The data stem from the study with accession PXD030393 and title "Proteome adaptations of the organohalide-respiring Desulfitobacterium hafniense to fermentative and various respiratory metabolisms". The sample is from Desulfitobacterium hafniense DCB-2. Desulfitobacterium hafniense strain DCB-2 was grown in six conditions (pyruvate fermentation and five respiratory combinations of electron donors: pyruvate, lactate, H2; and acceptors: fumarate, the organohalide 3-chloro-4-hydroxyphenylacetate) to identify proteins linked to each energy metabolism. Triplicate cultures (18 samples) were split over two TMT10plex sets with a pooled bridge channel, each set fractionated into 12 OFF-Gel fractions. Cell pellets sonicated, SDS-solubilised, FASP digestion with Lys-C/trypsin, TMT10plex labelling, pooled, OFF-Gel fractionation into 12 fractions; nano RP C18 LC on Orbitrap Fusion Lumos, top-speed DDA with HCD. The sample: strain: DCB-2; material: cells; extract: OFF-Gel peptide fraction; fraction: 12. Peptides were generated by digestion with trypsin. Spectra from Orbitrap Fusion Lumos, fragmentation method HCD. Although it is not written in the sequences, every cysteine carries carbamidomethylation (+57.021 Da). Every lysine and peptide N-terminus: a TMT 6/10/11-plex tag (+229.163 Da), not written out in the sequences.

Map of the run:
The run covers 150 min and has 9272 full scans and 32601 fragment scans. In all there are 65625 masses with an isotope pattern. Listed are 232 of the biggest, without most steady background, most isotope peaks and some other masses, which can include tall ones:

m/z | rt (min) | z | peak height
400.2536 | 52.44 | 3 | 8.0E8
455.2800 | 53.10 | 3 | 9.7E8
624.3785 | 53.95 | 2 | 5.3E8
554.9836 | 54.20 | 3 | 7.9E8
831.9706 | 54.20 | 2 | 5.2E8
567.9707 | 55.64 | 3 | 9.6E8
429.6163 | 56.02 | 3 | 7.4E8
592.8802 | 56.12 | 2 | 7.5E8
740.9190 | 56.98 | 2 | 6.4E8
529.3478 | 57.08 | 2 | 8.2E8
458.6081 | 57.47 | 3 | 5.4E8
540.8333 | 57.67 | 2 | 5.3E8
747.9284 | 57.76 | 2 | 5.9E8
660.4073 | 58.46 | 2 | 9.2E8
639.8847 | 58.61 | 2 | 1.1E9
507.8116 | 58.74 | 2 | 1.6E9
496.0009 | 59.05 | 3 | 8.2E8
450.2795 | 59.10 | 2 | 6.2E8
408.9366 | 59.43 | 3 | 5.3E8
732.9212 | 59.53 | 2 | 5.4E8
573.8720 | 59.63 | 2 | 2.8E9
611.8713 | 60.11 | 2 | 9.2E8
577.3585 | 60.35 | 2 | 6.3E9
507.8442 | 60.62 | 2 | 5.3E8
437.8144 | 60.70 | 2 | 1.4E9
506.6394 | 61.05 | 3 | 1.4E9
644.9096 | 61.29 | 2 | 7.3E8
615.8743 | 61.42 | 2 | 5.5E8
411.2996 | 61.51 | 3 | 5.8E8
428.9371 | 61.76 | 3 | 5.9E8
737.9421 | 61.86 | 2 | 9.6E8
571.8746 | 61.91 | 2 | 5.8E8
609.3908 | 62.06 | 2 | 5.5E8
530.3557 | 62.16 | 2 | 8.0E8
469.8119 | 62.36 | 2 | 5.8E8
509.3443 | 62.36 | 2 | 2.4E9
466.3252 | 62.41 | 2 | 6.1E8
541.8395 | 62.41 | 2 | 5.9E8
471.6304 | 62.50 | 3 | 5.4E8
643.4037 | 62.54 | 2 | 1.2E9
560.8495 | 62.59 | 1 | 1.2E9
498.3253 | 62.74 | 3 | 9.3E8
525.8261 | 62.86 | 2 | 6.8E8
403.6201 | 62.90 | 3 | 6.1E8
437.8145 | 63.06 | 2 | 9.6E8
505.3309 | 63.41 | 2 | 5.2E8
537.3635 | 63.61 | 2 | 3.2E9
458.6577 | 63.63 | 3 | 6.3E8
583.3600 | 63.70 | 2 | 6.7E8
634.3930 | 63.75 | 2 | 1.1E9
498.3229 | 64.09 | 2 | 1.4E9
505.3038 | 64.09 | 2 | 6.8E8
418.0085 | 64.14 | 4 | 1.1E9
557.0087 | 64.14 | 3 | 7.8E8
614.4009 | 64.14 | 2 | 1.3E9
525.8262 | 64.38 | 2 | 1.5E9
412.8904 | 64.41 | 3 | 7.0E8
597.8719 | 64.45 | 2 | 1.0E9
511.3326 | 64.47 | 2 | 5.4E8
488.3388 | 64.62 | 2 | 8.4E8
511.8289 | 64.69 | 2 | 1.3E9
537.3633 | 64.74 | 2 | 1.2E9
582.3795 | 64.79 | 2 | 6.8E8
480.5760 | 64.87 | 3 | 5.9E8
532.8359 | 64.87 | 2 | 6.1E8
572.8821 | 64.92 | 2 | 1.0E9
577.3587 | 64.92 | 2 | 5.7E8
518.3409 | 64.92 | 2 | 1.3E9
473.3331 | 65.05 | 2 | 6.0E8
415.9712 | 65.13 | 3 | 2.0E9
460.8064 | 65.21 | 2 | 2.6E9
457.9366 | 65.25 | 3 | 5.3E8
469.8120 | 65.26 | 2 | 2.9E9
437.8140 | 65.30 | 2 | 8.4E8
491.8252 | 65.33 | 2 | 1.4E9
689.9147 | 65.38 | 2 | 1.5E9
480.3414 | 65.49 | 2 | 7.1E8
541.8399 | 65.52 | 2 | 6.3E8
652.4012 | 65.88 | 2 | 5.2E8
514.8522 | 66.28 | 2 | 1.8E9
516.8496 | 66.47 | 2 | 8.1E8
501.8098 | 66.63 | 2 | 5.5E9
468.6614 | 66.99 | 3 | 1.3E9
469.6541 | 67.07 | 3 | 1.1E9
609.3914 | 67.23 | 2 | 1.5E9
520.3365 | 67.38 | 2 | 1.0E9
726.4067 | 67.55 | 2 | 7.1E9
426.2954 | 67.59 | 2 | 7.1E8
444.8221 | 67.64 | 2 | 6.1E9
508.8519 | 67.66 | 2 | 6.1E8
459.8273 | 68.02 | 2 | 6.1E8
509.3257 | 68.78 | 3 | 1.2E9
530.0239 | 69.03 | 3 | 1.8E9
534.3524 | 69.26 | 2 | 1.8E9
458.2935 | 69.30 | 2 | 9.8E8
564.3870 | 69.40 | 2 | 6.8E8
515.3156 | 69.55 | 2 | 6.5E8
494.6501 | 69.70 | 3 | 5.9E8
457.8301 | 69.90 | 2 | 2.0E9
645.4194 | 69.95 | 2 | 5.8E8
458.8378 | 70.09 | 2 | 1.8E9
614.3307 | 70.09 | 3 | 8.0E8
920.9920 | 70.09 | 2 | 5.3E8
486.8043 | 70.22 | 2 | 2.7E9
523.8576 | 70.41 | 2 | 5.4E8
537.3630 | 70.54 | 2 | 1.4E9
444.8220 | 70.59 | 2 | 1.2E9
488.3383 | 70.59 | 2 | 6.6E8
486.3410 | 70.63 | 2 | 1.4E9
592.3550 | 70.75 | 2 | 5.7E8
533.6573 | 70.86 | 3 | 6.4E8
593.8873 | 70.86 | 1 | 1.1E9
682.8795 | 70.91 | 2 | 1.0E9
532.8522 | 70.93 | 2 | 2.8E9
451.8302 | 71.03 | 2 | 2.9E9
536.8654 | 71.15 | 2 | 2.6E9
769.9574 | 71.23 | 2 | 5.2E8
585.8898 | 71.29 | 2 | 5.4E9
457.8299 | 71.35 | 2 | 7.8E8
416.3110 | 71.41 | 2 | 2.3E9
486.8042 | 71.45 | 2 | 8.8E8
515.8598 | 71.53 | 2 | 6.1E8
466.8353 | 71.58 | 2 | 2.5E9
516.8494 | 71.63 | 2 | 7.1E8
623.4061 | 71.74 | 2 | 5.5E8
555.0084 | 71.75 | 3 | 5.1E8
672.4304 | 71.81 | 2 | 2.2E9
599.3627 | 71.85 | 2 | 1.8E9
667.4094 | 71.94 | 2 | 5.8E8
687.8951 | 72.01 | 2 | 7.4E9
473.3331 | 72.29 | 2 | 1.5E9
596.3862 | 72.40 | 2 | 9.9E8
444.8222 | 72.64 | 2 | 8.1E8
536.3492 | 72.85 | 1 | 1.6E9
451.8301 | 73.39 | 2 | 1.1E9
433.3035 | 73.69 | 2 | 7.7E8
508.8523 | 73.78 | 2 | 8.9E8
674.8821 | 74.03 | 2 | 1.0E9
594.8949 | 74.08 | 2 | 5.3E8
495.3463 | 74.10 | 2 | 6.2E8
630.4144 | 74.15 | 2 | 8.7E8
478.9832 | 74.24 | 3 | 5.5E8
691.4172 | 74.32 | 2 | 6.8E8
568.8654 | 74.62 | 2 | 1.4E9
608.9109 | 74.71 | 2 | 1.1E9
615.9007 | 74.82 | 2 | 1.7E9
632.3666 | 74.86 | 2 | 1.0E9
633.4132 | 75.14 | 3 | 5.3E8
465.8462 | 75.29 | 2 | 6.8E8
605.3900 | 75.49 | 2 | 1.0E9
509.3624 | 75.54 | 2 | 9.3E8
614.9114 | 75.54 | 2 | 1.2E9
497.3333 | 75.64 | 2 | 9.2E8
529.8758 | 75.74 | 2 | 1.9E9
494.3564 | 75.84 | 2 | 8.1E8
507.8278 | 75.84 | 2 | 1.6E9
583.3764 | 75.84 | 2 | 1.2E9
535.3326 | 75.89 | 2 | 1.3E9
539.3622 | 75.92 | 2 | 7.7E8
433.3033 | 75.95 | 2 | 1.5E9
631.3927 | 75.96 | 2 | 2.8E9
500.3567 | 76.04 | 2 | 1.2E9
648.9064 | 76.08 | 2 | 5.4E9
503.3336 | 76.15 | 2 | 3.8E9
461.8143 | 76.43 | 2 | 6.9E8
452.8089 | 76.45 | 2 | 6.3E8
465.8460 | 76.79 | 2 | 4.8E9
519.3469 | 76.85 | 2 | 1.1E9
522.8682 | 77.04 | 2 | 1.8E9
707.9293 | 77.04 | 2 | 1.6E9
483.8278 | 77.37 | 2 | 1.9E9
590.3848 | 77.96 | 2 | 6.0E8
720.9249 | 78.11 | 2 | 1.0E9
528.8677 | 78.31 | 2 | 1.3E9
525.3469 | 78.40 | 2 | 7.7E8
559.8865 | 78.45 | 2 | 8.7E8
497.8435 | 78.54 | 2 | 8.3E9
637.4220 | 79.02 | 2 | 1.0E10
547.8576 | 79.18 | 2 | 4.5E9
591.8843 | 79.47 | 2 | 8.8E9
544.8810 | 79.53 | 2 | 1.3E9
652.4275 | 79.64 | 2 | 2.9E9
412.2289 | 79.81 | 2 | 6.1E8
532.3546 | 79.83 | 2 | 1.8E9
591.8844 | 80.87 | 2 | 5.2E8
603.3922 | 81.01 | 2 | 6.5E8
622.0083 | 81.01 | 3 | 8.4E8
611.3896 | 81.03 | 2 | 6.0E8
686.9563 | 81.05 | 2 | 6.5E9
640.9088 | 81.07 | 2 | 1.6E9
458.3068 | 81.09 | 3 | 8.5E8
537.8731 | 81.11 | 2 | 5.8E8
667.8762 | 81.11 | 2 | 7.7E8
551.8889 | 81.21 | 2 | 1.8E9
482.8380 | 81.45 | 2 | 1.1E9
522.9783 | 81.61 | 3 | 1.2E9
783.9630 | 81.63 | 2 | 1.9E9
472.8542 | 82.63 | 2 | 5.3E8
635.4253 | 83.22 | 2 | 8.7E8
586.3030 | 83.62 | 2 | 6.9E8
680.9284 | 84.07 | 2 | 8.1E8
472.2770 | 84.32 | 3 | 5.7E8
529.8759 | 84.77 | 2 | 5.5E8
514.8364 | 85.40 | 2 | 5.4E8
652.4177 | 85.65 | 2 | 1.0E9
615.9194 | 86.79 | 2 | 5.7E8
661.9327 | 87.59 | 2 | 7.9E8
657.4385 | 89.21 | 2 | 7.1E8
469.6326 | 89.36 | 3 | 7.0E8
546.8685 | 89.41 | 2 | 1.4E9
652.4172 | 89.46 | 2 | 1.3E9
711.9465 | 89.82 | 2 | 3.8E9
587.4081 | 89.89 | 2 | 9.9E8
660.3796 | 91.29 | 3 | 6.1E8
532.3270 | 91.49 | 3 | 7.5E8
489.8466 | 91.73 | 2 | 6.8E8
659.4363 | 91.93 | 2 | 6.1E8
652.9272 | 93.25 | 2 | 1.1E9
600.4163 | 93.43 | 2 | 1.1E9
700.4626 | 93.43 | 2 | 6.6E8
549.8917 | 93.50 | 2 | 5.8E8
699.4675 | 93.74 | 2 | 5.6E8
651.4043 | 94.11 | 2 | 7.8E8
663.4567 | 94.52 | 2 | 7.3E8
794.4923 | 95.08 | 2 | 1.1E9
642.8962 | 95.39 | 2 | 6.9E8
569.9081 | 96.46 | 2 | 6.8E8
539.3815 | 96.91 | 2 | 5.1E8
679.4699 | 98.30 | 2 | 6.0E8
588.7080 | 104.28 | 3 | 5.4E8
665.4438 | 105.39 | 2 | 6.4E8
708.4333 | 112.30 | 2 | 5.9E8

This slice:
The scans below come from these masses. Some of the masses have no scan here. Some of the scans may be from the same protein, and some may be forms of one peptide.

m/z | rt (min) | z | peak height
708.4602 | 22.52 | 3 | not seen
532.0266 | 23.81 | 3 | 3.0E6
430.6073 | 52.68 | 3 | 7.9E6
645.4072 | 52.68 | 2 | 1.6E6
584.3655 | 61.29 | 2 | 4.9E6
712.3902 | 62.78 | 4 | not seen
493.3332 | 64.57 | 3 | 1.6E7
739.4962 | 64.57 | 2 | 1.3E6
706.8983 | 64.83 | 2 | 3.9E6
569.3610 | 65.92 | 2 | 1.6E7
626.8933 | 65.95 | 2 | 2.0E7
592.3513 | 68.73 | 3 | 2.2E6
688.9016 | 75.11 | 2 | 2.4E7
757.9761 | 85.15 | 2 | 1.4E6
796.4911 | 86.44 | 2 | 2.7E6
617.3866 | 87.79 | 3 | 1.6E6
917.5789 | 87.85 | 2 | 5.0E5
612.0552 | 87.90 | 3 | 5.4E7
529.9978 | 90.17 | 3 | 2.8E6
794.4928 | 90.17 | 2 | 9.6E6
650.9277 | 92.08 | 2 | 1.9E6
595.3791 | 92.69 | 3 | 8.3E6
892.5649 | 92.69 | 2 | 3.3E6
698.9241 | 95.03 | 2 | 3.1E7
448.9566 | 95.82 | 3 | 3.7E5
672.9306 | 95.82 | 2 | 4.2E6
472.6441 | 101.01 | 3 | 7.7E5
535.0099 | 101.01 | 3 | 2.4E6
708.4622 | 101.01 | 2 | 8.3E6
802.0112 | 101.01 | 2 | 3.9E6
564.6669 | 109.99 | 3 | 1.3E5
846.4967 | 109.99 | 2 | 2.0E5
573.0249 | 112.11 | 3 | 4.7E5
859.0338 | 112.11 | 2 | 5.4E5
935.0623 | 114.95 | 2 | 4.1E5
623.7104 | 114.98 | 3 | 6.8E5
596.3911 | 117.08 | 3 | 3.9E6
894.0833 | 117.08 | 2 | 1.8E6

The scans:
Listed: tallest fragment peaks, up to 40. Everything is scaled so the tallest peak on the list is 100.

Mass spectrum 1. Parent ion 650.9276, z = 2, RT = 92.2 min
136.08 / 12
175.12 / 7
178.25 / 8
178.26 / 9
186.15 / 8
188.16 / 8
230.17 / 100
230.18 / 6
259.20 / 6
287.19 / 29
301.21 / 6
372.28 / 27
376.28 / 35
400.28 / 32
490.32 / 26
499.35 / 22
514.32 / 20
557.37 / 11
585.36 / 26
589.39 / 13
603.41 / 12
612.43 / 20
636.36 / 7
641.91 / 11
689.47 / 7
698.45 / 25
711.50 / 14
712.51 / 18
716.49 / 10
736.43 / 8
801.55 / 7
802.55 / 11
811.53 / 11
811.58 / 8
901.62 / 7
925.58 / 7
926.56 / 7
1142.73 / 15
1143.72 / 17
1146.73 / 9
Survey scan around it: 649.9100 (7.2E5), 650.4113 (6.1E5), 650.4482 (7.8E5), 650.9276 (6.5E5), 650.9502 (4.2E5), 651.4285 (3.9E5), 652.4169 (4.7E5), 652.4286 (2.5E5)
Possible peptides:
#1 GLNALLNK (99%)
From: Type II secretion system protein (Dhaf_3554, B8FQB1)
Fragment assignments:
376.28,y1
490.32,y2
603.41,y3
716.49,y4
287.19,b1
400.28,b2
514.32,b3
585.36,b4
698.45,b5
811.53,b6
925.58,b7
259.20,a1
372.28,a2
557.37,a4
230.17,intact tag
Apparently also in the isolation window: GIVLVVNK [z=2] - b3 499.35, y3 589.39, b4 612.43, b5 711.50, y5 801.55

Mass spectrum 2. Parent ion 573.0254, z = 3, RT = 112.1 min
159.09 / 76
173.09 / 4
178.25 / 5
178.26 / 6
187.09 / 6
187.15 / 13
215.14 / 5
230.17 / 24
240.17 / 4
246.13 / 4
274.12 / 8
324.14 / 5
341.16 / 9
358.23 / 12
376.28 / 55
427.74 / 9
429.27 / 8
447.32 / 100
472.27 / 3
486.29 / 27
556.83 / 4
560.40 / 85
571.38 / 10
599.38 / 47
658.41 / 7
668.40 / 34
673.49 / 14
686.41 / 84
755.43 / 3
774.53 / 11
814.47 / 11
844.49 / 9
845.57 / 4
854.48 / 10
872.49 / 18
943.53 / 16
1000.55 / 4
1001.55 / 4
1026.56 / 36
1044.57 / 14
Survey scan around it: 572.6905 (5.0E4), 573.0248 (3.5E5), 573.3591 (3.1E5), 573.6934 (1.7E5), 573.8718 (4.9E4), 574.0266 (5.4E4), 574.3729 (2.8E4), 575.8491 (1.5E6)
Possible peptides:
#1 QAGLSWATILAK (99%)
From: DNA-3-methyladenine glycosylase I (Dhaf_1933, B8FR58)
Fragment assignments:
376.28,y1
447.32,y2
560.40,y3
673.49,y4
774.53,y5
845.57,y6
358.23,b1
429.27,b2
486.29,b3
599.38,b4
686.41,b5
872.49,b6
943.53,b7
1044.57,b8
668.40,b5-H2O
854.48,b6-H2O
1026.56,b8-H2O
571.38,a4
658.41,a5
844.49,a6
173.09,int. AT
187.15,int. TI-CO
215.14,int. TI
246.13,int. SW-CO
274.12,int. SW
159.09,W immonium
230.17,intact tag

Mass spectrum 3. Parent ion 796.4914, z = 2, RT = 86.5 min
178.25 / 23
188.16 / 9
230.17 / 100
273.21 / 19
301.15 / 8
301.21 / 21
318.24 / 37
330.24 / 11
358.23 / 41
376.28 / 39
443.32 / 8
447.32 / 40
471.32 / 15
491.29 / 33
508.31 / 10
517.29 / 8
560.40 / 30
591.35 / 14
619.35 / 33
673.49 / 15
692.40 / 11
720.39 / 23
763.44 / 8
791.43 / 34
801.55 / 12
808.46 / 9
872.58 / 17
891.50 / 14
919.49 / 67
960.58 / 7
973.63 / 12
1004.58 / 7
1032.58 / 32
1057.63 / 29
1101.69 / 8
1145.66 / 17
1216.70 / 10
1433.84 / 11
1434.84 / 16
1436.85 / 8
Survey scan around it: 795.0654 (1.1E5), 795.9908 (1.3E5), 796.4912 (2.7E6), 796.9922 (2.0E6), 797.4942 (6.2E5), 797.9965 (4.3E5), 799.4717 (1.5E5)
Possible peptides:
#1 AW(kyn)QTAQIIAK (90%)
From: Phosphohistidine phosphatase, SixA (Dhaf_2108, B8FS06)
Fragment assignments:
376.28,y1
447.32,y2
560.40,y3
673.49,y4
801.55,y5
872.58,y6
973.63,y7
1101.69,y8
301.21,b1
491.29,b2
619.35,b3
720.39,b4
791.43,b5
919.49,b6
1032.58,b7
1145.66,b8
1216.70,b9
273.21,a1
591.35,a3
692.40,a4
763.44,a5
891.50,a6
1004.58,a7
301.15,int. QTA
230.17,intact tag

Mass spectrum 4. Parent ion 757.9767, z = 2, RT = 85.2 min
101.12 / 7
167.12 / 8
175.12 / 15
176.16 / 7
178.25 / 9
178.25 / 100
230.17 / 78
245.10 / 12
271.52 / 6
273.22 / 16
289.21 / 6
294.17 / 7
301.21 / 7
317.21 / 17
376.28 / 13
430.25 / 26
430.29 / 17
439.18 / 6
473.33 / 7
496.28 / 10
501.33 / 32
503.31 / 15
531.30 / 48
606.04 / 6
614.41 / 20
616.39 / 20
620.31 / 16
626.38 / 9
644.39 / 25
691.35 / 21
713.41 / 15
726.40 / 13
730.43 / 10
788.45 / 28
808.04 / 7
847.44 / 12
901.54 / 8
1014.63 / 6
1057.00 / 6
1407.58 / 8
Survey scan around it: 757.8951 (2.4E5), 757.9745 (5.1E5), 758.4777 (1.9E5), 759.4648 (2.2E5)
Possible peptides:
#1 SLAIIGPSGGGK (90%)
From: ABC transporter related (Dhaf_3794, B8FRQ0)
Fragment assignments:
376.28,y1
788.45,y7
901.54,y8
1014.63,y9
317.21,b1
430.29,b2
501.33,b3
614.41,b4
289.21,a1
473.33,a3
230.17,intact tag

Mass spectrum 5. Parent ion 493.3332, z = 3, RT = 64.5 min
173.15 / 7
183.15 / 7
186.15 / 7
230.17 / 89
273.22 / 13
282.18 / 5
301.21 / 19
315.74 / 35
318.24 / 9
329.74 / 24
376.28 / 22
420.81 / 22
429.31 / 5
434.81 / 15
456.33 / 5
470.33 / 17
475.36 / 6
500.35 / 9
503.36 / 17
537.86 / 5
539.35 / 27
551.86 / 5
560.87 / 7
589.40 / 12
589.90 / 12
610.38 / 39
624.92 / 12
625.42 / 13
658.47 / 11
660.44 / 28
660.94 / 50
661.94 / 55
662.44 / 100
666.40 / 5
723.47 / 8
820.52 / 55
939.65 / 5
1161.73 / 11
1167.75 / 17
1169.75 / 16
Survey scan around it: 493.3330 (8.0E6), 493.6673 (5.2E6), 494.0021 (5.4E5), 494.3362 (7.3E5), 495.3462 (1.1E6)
Possible peptides:
#1 AKPIAYK (99%)
From: FAD dependent oxidoreductase (Dhaf_3145, B8G1B5)
Fragment assignments:
376.28,y1
539.35,y2
610.38,y3
723.47,y4
820.52,y5
589.40,y6++
301.21,b1
658.47,b2
329.74,b2++
434.81,b4++
939.65,b5
470.33,b5++
551.86,b6++
273.22,a1
282.18,int. PIA
230.17,intact tag
589.90,y6++ iso1

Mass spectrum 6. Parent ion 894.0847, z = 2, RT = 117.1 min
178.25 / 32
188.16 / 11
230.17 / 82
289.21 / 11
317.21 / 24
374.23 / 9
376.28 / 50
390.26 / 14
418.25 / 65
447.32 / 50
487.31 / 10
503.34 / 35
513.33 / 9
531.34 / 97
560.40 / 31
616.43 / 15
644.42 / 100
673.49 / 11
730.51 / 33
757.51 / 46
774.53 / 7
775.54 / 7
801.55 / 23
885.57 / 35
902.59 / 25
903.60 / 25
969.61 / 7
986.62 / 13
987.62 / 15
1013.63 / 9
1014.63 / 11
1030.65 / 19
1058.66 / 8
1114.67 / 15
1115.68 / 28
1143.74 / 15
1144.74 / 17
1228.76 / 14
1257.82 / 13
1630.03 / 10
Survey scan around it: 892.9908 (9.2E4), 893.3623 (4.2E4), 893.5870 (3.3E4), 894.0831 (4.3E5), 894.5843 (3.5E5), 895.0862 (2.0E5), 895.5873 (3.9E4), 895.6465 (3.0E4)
Possible peptides:
#1 STLLLQTAGLLAK (99%)
From: DNA repair protein RadA (radA, B8G1T4)
Fragment assignments:
376.28,y1
447.32,y2
560.40,y3
673.49,y4
730.51,y5
801.55,y6
902.59,y7
1030.65,y8
1143.74,y9
317.21,b1
418.25,b2
531.34,b3
644.42,b4
757.51,b5
885.57,b6
986.62,b7
1114.67,b9
1013.63,y8-NH3
513.33,b3-H2O
289.21,a1
390.26,a2
503.34,a3
616.43,a4
230.17,intact tag
903.60,y7 iso1
987.62,b7 iso1
1014.63,y8-NH3 iso1
1144.74,y9 iso1

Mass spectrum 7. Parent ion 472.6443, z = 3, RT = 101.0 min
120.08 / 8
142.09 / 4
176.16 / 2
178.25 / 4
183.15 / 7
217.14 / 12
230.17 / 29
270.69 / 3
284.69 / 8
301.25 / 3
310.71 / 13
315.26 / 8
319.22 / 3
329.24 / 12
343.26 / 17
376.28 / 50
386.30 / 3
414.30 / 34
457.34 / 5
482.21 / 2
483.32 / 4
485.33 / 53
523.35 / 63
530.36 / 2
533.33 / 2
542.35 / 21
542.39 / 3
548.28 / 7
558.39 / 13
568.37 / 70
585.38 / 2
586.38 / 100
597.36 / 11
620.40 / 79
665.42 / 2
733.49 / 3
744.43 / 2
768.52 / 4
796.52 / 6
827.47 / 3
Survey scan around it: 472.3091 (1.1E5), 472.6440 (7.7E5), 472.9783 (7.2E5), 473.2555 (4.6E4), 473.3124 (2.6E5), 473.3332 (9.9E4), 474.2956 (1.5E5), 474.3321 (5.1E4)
Possible peptides:
#1 LAATPLPFK (99%)
From: Phosphohistidine phosphatase, SixA (Dhaf_2108, B8FS06)
Fragment assignments:
376.28,y1
523.35,y2
620.40,y3
310.71,y3++
733.49,y4
343.26,b1
414.30,b2
485.33,b3
586.38,b4
796.52,b6
568.37,b4-H2O
665.42,b5-H2O
315.26,a1
386.30,a2
457.34,a3
558.39,a4
768.52,a6
120.08,F immonium
230.17,intact tag

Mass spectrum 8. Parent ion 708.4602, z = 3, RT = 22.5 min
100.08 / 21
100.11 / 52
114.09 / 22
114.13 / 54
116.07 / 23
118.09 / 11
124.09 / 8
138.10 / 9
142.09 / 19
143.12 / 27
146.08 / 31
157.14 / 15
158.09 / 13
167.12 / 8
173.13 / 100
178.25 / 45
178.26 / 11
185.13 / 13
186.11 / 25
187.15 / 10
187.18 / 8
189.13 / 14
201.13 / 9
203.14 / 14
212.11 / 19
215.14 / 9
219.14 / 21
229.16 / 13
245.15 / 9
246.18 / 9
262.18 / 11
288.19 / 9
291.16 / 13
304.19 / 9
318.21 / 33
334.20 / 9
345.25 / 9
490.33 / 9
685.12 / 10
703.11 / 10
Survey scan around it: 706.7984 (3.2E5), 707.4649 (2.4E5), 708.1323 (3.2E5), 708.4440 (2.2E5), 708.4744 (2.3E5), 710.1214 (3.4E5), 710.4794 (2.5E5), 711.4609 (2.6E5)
Possible peptides: unassigned

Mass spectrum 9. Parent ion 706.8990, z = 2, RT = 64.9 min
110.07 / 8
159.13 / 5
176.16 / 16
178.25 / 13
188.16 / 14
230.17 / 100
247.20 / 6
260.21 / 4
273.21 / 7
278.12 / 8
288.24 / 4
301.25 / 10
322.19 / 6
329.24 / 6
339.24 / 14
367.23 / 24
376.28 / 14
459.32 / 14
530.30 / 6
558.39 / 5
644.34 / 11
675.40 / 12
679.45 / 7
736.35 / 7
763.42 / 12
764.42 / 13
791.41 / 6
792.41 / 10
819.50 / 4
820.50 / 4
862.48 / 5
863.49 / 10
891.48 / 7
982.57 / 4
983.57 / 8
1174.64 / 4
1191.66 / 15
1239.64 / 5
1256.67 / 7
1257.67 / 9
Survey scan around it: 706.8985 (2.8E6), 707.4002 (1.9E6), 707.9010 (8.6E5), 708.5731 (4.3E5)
Possible peptides: no confident match

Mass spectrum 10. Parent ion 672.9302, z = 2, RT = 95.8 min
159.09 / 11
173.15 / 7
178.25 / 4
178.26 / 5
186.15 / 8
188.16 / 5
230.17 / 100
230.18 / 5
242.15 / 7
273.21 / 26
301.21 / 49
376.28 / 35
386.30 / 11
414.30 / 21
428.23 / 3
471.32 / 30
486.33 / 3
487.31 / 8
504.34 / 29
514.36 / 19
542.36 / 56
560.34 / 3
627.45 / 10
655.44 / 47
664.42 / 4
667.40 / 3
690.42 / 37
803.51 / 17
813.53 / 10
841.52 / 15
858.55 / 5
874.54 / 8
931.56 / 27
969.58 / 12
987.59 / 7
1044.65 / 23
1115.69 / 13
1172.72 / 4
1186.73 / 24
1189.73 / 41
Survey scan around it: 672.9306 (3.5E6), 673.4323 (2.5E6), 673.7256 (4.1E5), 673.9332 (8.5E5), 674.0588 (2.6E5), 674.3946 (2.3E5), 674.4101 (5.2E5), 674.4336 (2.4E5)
Possible peptides:
#1 ALGALWQK (99%)
From: FAD dependent oxidoreductase (Dhaf_3145, B8G1B5)
Fragment assignments:
376.28,y1
504.34,y2
690.42,y3
803.51,y4
874.54,y5
931.56,y6
1044.65,y7
301.21,b1
414.30,b2
471.32,b3
542.36,b4
655.44,b5
841.52,b6
969.58,b7
486.33,y2-H2O
487.31,y2-NH3
273.21,a1
386.30,a2
514.36,a4
627.45,a5
813.53,a6
664.42,precursor-NH3++
242.15,int. LGA
428.23,int. LWQ
159.09,W immonium
230.17,intact tag

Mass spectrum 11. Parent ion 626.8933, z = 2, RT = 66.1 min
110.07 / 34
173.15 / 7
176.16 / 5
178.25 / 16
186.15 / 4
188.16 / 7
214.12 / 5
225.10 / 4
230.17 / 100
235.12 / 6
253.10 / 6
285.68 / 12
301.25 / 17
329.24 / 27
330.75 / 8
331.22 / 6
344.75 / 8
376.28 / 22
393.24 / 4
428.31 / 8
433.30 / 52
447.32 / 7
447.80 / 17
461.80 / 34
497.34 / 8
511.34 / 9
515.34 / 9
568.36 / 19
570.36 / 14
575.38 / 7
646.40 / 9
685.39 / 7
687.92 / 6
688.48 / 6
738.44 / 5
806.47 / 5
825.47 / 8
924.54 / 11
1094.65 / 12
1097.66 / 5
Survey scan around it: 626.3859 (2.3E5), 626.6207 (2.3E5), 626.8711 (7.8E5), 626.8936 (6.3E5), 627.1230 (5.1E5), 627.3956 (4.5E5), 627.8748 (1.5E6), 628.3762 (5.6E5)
Possible peptides:
#1 VVSYQAK (99%)
From: Ubiquitin-associated-domain-containing protein (Dhaf_2232, B8FSQ4)
Fragment assignments:
376.28,y1
447.32,y2
575.38,y3
738.44,y4
825.47,y5
924.54,y6
329.24,b1
428.31,b2
515.34,b3
806.47,b5
497.34,b3-H2O
301.25,a1
230.17,intact tag

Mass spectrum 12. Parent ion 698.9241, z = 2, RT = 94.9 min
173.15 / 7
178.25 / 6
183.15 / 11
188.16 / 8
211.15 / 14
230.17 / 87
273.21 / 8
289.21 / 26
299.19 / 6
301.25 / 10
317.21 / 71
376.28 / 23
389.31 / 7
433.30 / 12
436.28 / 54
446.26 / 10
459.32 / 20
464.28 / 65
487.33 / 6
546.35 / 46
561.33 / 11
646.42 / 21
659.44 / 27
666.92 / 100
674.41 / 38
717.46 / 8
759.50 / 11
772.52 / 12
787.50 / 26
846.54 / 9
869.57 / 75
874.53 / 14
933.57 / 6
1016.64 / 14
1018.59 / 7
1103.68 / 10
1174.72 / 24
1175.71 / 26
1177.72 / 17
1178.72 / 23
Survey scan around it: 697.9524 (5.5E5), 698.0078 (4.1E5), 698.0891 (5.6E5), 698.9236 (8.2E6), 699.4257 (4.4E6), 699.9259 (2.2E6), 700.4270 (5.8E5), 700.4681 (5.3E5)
Possible peptides:
#1 SFPLLSM(ox)K (99%)
From: Ribosome-binding ATPase YchF (ychF, B8G0J5)
Fragment assignments:
376.28,y1
933.57,y6
317.21,b1
464.28,b2
561.33,b3
674.41,b4
787.50,b5
874.53,b6
459.32,y2-CH4SO
546.35,y3-CH4SO
659.44,y4-CH4SO
772.52,y5-CH4SO
869.57,y6-CH4SO
1016.64,y7-CH4SO
446.26,b2-H2O
289.21,a1
436.28,a2
646.42,a4
759.50,a5
846.54,a6
666.92,precursor-CH4SO++
230.17,intact tag

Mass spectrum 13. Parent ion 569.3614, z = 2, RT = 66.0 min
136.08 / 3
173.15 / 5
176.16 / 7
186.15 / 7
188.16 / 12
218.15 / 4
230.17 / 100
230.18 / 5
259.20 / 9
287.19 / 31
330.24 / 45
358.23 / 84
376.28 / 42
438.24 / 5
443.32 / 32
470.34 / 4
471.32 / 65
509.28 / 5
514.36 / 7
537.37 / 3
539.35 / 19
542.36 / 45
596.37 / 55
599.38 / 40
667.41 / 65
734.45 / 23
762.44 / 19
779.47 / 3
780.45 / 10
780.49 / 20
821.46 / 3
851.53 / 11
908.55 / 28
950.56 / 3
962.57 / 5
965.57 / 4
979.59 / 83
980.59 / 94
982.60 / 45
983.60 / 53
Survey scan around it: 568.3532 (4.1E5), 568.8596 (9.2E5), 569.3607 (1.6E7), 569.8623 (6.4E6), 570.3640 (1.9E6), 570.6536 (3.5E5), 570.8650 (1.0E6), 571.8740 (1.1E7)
Possible peptides:
#1 GAIAGYK (95%)
From: Phosphohistidine phosphatase, SixA (Dhaf_2108, B8FS06)
Fragment assignments:
376.28,y1
539.35,y2
596.37,y3
667.41,y4
780.49,y5
851.53,y6
287.19,b1
358.23,b2
471.32,b3
542.36,b4
599.38,b5
762.44,b6
259.20,a1
330.24,a2
443.32,a3
514.36,a4
734.45,a6
136.08,Y immonium
230.17,intact tag

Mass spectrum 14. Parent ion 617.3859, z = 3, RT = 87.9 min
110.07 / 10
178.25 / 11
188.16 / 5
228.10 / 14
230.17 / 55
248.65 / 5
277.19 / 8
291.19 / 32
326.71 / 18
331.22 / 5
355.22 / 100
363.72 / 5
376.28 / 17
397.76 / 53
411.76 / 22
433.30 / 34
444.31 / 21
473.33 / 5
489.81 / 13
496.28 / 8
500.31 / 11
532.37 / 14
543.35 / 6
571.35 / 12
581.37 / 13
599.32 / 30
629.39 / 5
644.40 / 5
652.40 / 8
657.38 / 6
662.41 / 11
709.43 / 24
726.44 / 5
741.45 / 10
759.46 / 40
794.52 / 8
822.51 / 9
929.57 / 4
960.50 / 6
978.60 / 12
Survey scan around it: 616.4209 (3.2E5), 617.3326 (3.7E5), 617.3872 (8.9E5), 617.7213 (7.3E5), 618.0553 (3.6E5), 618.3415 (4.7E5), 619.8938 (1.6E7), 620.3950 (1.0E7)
Possible peptides:
#1 TLHAGIVGLP(ox)NVGK (70%)
From: Ribosome-binding ATPase YchF (ychF, B8G0J5), if the peptide is right
Fragment assignments:
376.28,y1
433.30,y2
532.37,y3
759.46,y5
929.57,y7
331.22,b1
444.31,b2
581.37,b3
291.19,b3++
652.40,b4
326.71,b4++
709.43,b5
355.22,b5++
822.51,b6
411.76,b6++
978.60,b8
489.81,b8++
629.39,y4-NH3
794.52,a6
228.10,int. P(ox)N
110.07,H immonium
230.17,intact tag

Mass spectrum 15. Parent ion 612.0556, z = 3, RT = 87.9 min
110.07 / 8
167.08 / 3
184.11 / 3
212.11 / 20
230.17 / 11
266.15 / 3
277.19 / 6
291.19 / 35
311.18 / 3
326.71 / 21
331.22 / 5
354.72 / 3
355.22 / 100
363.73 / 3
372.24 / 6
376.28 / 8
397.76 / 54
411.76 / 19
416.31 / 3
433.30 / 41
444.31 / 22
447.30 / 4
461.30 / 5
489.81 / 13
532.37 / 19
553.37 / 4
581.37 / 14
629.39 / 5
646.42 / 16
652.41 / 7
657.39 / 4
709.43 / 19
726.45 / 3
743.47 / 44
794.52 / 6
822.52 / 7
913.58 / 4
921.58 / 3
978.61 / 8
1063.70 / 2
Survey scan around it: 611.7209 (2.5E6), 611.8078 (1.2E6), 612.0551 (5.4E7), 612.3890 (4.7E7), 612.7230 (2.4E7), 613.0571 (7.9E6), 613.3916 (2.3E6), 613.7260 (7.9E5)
Possible peptides:
#1 TLHAGIVGLPNVGK (99%)
From: Ribosome-binding ATPase YchF (ychF, B8G0J5)
Fragment assignments:
376.28,y1
433.30,y2
532.37,y3
646.42,y4
743.47,y5
372.24,y5++
913.58,y7
331.22,b1
444.31,b2
581.37,b3
291.19,b3++
652.41,b4
326.71,b4++
709.43,b5
355.22,b5++
822.52,b6
411.76,b6++
921.58,b7
461.30,b7++
978.61,b8
489.81,b8++
629.39,y4-NH3
726.45,y5-NH3
363.73,y5-NH3++
416.31,a2
553.37,a3
794.52,a6
184.11,int. PN-CO
212.11,int. PN
311.18,int. PNV
110.07,H immonium
230.17,intact tag

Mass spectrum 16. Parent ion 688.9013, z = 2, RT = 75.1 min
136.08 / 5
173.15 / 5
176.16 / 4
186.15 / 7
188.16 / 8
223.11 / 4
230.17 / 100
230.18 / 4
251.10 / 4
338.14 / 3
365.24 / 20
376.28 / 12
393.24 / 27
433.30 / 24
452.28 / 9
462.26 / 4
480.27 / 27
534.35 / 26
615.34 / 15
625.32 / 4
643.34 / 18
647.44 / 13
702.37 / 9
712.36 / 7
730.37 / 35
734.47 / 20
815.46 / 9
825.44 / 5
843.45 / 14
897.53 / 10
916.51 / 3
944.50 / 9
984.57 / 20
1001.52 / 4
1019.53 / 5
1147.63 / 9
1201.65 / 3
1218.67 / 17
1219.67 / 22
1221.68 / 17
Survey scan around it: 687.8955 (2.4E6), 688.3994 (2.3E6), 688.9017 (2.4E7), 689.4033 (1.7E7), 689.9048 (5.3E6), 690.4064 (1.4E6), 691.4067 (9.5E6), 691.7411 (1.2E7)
Possible peptides:
#1 YSYSLTGK (99%)
From: Peptidoglycan-binding LysM (Dhaf_2152, B8FS48)
Fragment assignments:
376.28,y1
433.30,y2
534.35,y3
647.44,y4
734.47,y5
897.53,y6
984.57,y7
393.24,b1
480.27,b2
643.34,b3
730.37,b4
843.45,b5
944.50,b6
1001.52,b7
462.26,b2-H2O
625.32,b3-H2O
712.36,b4-H2O
825.44,b5-H2O
365.24,a1
452.28,a2
615.34,a3
702.37,a4
815.46,a5
916.51,a6
223.11,int. SY-CO
251.10,int. SY
338.14,int. SYS
136.08,Y immonium
230.17,intact tag

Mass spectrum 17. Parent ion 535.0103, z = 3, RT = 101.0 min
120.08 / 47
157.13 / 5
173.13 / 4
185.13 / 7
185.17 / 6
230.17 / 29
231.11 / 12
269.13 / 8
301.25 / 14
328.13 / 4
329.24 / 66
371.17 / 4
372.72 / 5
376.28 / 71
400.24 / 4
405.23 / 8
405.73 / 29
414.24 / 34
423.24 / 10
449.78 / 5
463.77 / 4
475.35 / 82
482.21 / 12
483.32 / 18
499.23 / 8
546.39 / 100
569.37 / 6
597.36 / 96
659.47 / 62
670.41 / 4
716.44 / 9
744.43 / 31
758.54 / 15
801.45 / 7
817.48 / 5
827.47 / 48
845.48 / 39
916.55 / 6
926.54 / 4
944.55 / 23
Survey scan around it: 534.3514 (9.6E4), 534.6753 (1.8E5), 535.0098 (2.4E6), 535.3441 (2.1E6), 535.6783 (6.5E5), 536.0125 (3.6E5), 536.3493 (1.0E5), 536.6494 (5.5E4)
Possible peptides:
#1 VPGNFTVIAVK (99%)
From: DNA repair protein RadA (radA, B8G1T4)
Fragment assignments:
376.28,y1
475.35,y2
546.39,y3
659.47,y4
758.54,y5
329.24,b1
483.32,b3
597.36,b4
744.43,b5
845.48,b6
944.55,b7
827.47,b6-H2O
926.54,b7-H2O
301.25,a1
569.37,a4
716.44,a5
817.48,a6
916.55,a7
157.13,int. IA-CO
185.13,int. IA
269.13,int. PGN
120.08,F immonium
230.17,intact tag

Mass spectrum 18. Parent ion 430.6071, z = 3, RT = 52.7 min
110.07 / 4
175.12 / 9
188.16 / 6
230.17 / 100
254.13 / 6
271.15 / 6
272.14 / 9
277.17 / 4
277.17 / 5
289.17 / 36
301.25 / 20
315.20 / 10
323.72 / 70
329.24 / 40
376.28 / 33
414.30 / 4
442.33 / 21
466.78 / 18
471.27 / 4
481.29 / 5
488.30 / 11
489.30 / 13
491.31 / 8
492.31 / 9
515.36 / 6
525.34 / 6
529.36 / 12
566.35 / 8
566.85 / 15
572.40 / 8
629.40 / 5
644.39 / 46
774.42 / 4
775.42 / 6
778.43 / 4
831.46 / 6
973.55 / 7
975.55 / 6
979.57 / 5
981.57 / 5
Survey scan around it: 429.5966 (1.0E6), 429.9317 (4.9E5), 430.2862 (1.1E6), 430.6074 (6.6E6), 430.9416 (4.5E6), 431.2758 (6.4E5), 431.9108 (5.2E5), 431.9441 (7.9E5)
Possible peptides:
#1 VISDNRK (98%)
From: SsrA-binding protein (smpB, B8FXV6)
Fragment assignments:
376.28,y1
323.72,y3++
481.29,y6++
329.24,b1
442.33,b2
529.36,b3
644.39,b4
515.36,y2-NH3
629.40,y3-NH3
315.20,y3-NH3++
831.46,y5-NH3
301.25,a1
271.15,int. NR
230.17,intact tag

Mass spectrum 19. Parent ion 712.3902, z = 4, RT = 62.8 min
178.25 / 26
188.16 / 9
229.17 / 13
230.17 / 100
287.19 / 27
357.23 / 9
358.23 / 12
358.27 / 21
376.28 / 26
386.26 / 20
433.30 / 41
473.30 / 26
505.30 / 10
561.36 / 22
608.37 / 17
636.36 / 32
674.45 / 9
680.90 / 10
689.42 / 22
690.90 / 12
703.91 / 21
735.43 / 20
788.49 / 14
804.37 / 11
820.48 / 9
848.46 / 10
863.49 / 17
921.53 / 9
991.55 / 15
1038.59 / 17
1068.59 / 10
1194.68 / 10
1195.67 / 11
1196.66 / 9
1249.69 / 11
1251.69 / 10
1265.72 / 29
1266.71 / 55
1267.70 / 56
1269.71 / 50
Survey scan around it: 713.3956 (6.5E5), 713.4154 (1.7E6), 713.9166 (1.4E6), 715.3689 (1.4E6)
Possible peptides: no peptide assigned

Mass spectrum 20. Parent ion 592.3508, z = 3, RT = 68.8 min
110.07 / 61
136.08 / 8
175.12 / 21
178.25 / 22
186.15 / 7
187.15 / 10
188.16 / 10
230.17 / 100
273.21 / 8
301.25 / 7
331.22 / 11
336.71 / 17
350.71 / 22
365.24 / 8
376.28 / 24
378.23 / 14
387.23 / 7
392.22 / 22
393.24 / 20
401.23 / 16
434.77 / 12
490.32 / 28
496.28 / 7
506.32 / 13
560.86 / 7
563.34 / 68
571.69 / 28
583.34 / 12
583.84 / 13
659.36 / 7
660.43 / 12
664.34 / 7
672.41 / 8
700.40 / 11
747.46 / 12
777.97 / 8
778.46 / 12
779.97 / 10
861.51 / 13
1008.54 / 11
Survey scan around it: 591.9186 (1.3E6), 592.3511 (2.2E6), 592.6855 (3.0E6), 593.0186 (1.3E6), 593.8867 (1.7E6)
Possible peptides:
#1 YIGHTINSGINK (99%)
From: Cation diffusion facilitator family transporter (Dhaf_2381, B8FTH6)
Fragment assignments:
376.28,y1
490.32,y2
660.43,y4
747.46,y5
861.51,y6
393.24,b1
506.32,b2
563.34,b3
700.40,b4
350.71,b4++
401.23,b5++
392.22,b5-H2O++
365.24,a1
672.41,a4
110.07,H immonium
136.08,Y immonium
230.17,intact tag

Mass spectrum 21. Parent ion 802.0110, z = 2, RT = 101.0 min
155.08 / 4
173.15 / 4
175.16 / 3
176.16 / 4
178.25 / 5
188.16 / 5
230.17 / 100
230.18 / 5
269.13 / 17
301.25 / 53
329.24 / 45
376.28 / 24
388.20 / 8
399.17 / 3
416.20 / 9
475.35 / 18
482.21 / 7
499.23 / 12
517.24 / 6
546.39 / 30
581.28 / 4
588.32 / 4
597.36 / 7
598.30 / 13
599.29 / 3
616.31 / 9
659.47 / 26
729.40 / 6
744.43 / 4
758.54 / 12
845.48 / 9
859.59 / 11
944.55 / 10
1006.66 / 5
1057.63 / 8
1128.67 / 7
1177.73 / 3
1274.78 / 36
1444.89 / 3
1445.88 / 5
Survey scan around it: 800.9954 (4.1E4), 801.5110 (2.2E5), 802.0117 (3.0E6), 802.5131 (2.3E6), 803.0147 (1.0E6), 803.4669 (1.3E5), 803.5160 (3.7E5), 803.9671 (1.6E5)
The same neutral mass as scan 17, at another charge and at about the same time. Shared peaks include that scan's b5, b6, b7, y1, y2, y3, y4 and y5.
Possible peptides:
#1 VPGNFTVIAVK (99%)
From: DNA repair protein RadA (radA, B8G1T4)
Fragment assignments:
376.28,y1
475.35,y2
546.39,y3
659.47,y4
758.54,y5
859.59,y6
1006.66,y7
1177.73,y9
1274.78,y10
329.24,b1
597.36,b4
744.43,b5
845.48,b6
944.55,b7
1057.63,b8
1128.67,b9
301.25,a1
155.08,int. PG
269.13,int. PGN
416.20,int. PGNF
517.24,int. PGNFT
616.31,int. PGNFTV
230.17,intact tag

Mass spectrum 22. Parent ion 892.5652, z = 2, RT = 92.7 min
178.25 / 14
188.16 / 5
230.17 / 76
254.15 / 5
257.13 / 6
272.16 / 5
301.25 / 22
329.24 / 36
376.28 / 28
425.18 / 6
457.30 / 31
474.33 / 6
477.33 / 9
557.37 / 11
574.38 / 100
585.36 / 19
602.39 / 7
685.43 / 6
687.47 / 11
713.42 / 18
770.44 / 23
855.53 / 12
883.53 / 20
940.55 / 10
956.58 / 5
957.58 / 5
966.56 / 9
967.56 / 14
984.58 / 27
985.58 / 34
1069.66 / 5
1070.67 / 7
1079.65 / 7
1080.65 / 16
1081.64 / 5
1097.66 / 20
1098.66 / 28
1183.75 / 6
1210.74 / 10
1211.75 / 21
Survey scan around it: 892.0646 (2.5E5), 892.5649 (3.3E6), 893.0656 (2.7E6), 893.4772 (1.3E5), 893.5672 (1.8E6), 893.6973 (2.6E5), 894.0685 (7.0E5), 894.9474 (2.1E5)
Possible peptides:
#1 VQQQGLTLIPTK (99%)
From: SsrA-binding protein (smpB, B8FXV6)
Fragment assignments:
376.28,y1
477.33,y2
574.38,y3
687.47,y4
329.24,b1
457.30,b2
585.36,b3
713.42,b4
770.44,b5
883.53,b6
984.58,b7
1097.66,b8
1210.74,b9
966.56,b7-H2O
1079.65,b8-H2O
301.25,a1
557.37,a3
685.43,a4
855.53,a6
956.58,a7
1069.66,a8
254.15,int. GLT-H2O
257.13,int. QQ
272.16,int. GLT
230.17,intact tag
957.58,a7 iso1

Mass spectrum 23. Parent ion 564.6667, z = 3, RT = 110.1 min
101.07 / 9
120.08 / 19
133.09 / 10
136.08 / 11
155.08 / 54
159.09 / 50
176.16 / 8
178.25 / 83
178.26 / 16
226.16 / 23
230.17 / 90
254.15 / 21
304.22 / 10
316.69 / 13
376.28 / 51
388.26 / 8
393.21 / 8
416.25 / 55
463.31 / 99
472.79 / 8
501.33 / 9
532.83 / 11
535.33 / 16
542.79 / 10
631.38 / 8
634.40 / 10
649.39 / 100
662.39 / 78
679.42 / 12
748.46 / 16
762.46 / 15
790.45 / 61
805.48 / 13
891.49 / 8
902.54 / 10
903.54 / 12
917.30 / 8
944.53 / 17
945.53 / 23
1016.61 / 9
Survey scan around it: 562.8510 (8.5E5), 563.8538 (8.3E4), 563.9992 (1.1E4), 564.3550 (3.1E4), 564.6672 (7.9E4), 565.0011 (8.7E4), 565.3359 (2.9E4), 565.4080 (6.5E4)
Possible peptides:
#1 WFVQPGVWSK (99%)
From: Phosphohistidine phosphatase, SixA (Dhaf_2108, B8FS06)
Fragment assignments:
376.28,y1
463.31,y2
649.39,y3
748.46,y4
805.48,y5
902.54,y6
416.25,b1
662.39,b3
790.45,b4
944.53,b6
631.38,y3-H2O
316.69,y3-NH3++
388.26,a1
535.33,a2
634.40,a3
762.46,a4
155.08,int. PG
254.15,int. PGV
101.07,Q immonium
120.08,F immonium
159.09,W immonium
230.17,intact tag

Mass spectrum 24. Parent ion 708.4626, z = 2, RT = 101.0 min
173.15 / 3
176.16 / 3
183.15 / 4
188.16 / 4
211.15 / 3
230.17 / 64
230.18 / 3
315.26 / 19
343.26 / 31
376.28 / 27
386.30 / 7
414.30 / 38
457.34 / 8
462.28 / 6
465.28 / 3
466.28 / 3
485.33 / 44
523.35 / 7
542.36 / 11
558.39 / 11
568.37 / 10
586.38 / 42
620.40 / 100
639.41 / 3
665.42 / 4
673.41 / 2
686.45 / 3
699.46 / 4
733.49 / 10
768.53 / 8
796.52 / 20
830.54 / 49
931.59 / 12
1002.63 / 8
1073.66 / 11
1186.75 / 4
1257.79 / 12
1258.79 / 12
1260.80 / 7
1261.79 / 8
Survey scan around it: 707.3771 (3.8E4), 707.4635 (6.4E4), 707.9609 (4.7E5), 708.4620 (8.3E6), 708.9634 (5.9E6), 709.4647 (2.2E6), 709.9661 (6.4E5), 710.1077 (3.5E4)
Same neutral mass as scan 7, at another charge and at about the same time. The peaks in common include that scan's b2, b3, b4, b6, y1, y2, y3 and y4.
Possible peptides:
#1 LAATPLPFK (99%)
From: Phosphohistidine phosphatase, SixA (Dhaf_2108, B8FS06)
Fragment assignments:
376.28,y1
523.35,y2
620.40,y3
733.49,y4
830.54,y5
931.59,y6
1002.63,y7
1073.66,y8
343.26,b1
414.30,b2
485.33,b3
586.38,b4
796.52,b6
568.37,b4-H2O
665.42,b5-H2O
315.26,a1
386.30,a2
457.34,a3
558.39,a4
768.53,a6
699.46,precursor-H2O++
183.15,int. PL-CO
211.15,int. PL
230.17,intact tag

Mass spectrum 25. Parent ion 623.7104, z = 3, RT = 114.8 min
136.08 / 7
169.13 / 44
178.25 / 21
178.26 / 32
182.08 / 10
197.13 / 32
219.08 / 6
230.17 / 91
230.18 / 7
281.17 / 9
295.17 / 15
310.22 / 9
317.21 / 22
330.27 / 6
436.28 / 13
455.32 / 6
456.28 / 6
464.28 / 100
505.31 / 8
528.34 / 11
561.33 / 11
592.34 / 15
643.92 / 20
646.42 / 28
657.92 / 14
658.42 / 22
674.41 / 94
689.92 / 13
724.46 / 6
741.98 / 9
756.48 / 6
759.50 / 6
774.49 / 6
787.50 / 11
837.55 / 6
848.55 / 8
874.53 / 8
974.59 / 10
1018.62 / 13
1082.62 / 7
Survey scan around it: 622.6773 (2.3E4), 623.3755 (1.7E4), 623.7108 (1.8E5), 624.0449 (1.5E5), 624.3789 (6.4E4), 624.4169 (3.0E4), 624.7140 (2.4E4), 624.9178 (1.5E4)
Compared with scan 12, the neutral mass is about 472.28 Da heavier. The peaks in common include scan 12's b1, b2, b3, b4, b5 and b6. Moved by the same mass: that scan's y1 to 848.55 (y5 here).
Possible peptides:
#1 SFPLLSM(ox)KPVLY (99%)
From: Ribosome-binding ATPase YchF (ychF, B8G0J5)
Fragment assignments:
182.08,y1
295.17,y2
848.55,y5
1082.62,y7
317.21,b1
464.28,b2
561.33,b3
674.41,b4
787.50,b5
874.53,b6
689.92,b8++
1018.62,y7-CH4SO
436.28,a2
646.42,a4
759.50,a5
169.13,int. PV-CO
197.13,int. PV
310.22,int. PVL
455.32,int. KP
505.31,int. M(ox)K
592.34,int. SM(ox)K
136.08,Y immonium
230.17,intact tag

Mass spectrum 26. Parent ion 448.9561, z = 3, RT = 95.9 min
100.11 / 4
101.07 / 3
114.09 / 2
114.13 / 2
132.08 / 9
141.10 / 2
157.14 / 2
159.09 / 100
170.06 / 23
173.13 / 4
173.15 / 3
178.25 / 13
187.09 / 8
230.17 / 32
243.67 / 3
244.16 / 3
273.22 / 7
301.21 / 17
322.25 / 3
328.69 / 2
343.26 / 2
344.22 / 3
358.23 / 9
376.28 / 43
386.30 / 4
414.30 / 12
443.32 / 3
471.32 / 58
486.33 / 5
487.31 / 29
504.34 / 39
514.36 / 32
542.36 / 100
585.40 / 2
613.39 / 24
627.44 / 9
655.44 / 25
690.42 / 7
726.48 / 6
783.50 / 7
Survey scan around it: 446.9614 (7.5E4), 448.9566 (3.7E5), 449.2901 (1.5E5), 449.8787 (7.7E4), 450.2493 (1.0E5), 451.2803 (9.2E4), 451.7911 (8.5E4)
Same neutral mass as scan 10, in a different charge state and at about the same time. Recurring here: scan 10's b1, b2, b3, b4, b5, y1, y2 and y3.
Possible peptides:
#1 ALGALWQK (99%)
From: FAD dependent oxidoreductase (Dhaf_3145, B8G1B5)
Fragment assignments:
376.28,y1
504.34,y2
690.42,y3
301.21,b1
414.30,b2
471.32,b3
542.36,b4
655.44,b5
486.33,y2-H2O
487.31,y2-NH3
244.16,y2-NH3++
273.22,a1
386.30,a2
443.32,a3
514.36,a4
627.44,a5
101.07,Q immonium
159.09,W immonium
230.17,intact tag

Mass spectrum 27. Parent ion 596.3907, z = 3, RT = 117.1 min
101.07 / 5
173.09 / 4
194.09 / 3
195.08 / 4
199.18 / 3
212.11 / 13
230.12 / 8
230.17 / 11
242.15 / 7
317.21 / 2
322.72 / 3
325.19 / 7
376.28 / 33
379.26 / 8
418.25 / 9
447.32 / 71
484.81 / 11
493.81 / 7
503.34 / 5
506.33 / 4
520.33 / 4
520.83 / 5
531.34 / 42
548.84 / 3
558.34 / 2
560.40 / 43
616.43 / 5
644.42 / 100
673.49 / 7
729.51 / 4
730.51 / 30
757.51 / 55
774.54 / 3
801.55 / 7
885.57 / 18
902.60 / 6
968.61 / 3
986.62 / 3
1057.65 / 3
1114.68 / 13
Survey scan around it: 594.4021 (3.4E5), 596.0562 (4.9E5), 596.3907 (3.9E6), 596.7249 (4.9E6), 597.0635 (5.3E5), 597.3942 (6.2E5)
The same neutral mass as scan 6, at another charge and at about the same time. Shared peaks include that scan's b9, y1, y2, y3, y4, y5, y6 and y7.
Possible peptides:
#1 STLLLQTAGLLAK (99%)
From: DNA repair protein RadA (radA, B8G1T4)
Fragment assignments:
376.28,y1
447.32,y2
560.40,y3
673.49,y4
730.51,y5
801.55,y6
902.60,y7
317.21,b1
418.25,b2
531.34,b3
644.42,b4
757.51,b5
885.57,b6
986.62,b7
1057.65,b8
1114.68,b9
968.61,b7-H2O
503.34,a3
616.43,a4
729.51,a5
173.09,int. TA
212.11,int. QT-H2O
230.12,int. QT
242.15,int. LQ
101.07,Q immonium
230.17,intact tag

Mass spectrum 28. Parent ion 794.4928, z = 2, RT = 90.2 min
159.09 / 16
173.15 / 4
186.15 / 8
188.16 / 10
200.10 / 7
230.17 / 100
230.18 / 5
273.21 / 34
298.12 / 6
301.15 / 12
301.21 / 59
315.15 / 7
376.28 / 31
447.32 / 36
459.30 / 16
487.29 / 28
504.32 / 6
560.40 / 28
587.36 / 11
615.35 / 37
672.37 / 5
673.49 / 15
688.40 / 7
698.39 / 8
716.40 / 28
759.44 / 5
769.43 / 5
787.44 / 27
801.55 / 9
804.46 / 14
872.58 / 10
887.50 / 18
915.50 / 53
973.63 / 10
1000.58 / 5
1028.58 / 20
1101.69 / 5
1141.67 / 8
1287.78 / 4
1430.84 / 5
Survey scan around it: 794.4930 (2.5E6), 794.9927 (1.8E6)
Compared with scan 3, this peptide measures about 4.00 Da lighter. The peaks in common include that scan's y1, y2, y3, y4, y5, y6, y7 and y8. Shifted by that mass: scan 3's b2 to 487.29, b3 to 615.35, b4 to 716.40, b5 to 787.44, b6 to 915.50.
Possible peptides:
#1 AWQTAQIIAK (99%)
From: Phosphohistidine phosphatase, SixA (Dhaf_2108, B8FS06)
Fragment assignments:
376.28,y1
447.32,y2
560.40,y3
673.49,y4
801.55,y5
872.58,y6
973.63,y7
1101.69,y8
1287.78,y9
301.21,b1
487.29,b2
615.35,b3
716.40,b4
787.44,b5
915.50,b6
1028.58,b7
1141.67,b8
698.39,b4-H2O
769.43,b5-H2O
273.21,a1
459.30,a2
587.36,a3
688.40,a4
759.44,a5
887.50,a6
1000.58,a7
200.10,int. AQ
301.15,int. QTA
315.15,int. WQ
159.09,W immonium
230.17,intact tag

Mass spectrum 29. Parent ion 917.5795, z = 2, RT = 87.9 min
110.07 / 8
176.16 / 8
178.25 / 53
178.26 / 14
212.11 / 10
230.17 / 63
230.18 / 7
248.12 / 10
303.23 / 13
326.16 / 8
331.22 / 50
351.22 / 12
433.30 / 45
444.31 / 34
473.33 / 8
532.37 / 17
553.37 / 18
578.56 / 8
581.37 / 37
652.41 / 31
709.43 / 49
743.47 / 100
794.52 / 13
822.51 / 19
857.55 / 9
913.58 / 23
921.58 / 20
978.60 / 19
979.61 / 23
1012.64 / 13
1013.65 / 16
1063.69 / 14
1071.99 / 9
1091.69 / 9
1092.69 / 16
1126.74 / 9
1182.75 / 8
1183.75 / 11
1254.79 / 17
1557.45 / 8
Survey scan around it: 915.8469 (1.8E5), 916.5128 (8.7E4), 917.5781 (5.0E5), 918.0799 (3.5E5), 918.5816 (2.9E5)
Same neutral mass as scan 15, at another charge and at about the same time. Shared peaks include scan 15's b5, b6, b7, b8, y2, y3, y5 and y7.
Possible peptides:
#1 TLHAGIVGLPNVGK (99%)
From: Ribosome-binding ATPase YchF (ychF, B8G0J5)
Fragment assignments:
433.30,y2
532.37,y3
743.47,y5
913.58,y7
1012.64,y8
1182.75,y10
331.22,b1
444.31,b2
581.37,b3
652.41,b4
709.43,b5
822.51,b6
921.58,b7
978.60,b8
1091.69,b9
303.23,a1
553.37,a3
794.52,a6
1063.69,a9
212.11,int. PN
110.07,H immonium
230.17,intact tag
979.61,b8 iso1
1013.65,y8 iso1
1183.75,y10 iso1

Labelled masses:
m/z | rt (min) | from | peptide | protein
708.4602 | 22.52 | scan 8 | unknown | -
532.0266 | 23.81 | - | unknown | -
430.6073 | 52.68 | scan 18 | VISDNRK | smpB
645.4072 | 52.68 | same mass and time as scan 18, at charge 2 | VISDNRK | smpB
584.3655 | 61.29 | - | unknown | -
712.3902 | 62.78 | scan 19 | unknown | -
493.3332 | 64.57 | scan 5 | AKPIAYK | FAD dependent oxidoreductase (B8G1B5)
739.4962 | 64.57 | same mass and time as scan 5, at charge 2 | AKPIAYK | FAD dependent oxidoreductase (B8G1B5)
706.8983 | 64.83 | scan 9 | unknown | -
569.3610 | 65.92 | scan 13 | GAIAGYK | Phosphohistidine phosphatase, SixA (B8FS06)
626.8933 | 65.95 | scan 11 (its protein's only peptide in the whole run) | VVSYQAK | Ubiquitin-associated-domain-containing protein (B8FSQ4) (rests on one peptide)
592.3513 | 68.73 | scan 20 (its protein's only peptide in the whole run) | YIGHTINSGINK | Cation diffusion facilitator family transporter (B8FTH6) (rests on one peptide)
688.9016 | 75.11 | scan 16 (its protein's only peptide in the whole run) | YSYSLTGK | Peptidoglycan-binding LysM (B8FS48) (rests on one peptide)
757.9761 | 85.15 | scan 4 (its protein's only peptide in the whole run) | SLAIIGPSGGGK | ABC transporter related (B8FRQ0) (rests on one peptide)
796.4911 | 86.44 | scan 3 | AW(kyn)QTAQIIAK | Phosphohistidine phosphatase, SixA (B8FS06)
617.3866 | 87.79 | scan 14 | TLHAGIVGLP(ox)NVGK (uncertain) | ychF, if the peptide is right
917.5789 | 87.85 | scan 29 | TLHAGIVGLPNVGK | ychF
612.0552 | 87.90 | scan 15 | TLHAGIVGLPNVGK | ychF
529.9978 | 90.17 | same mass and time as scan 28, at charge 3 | AWQTAQIIAK | Phosphohistidine phosphatase, SixA (B8FS06)
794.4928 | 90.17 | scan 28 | AWQTAQIIAK | Phosphohistidine phosphatase, SixA (B8FS06)
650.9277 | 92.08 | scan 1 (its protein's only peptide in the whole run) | GLNALLNK | Type II secretion system protein (B8FQB1) (rests on one peptide)
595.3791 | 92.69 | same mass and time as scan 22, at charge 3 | VQQQGLTLIPTK | smpB
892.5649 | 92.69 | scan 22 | VQQQGLTLIPTK | smpB
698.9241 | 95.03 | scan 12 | SFPLLSM(ox)K | ychF
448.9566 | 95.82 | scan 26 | ALGALWQK | FAD dependent oxidoreductase (B8G1B5)
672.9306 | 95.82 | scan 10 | ALGALWQK | FAD dependent oxidoreductase (B8G1B5)
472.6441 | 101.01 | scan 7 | LAATPLPFK | Phosphohistidine phosphatase, SixA (B8FS06)
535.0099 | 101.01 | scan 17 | VPGNFTVIAVK | radA
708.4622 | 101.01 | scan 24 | LAATPLPFK | Phosphohistidine phosphatase, SixA (B8FS06)
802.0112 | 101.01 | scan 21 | VPGNFTVIAVK | radA
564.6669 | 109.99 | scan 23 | WFVQPGVWSK | Phosphohistidine phosphatase, SixA (B8FS06)
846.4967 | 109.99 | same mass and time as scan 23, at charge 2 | WFVQPGVWSK | Phosphohistidine phosphatase, SixA (B8FS06)
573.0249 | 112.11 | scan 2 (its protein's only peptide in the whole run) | QAGLSWATILAK | DNA-3-methyladenine glycosylase I (B8FR58) (rests on one peptide)
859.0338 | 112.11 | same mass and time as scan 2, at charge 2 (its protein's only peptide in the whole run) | QAGLSWATILAK | DNA-3-methyladenine glycosylase I (B8FR58) (rests on one peptide)
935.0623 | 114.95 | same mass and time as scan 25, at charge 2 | SFPLLSM(ox)KPVLY | ychF
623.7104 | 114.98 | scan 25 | SFPLLSM(ox)KPVLY | ychF
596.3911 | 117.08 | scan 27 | STLLLQTAGLLAK | radA
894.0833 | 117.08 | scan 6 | STLLLQTAGLLAK | radA

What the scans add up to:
- Scans 3, 7, 13, 23, 24 and 28: 4 peptides of Phosphohistidine phosphatase, SixA (Dhaf_2108, B8FS06). These scans cover residues 58-67, 118-126, 128-134 and 147-156 of its 156 residues.
- Scans 5, 10 and 26: 2 peptides of FAD dependent oxidoreductase (Dhaf_3145, B8G1B5). These scans cover residues 50-57 and 105-111 of its 769 residues.
- Scans 6, 17, 21 and 27: 2 peptides of DNA repair protein RadA (radA, B8G1T4). These scans cover residues 98-110 and 427-437 of its 449 residues.
- Scans 12, 15, 25 and 29: 3 peptides of Ribosome-binding ATPase YchF (ychF, B8G0J5). These scans cover residues 2-15 and 193-204 of its 366 residues. Scan 14 may belong here too.
- Scans 18 and 22: 2 peptides of SsrA-binding protein (smpB, B8FXV6). These scans cover residues 8-14 and 98-109 of its 156 residues.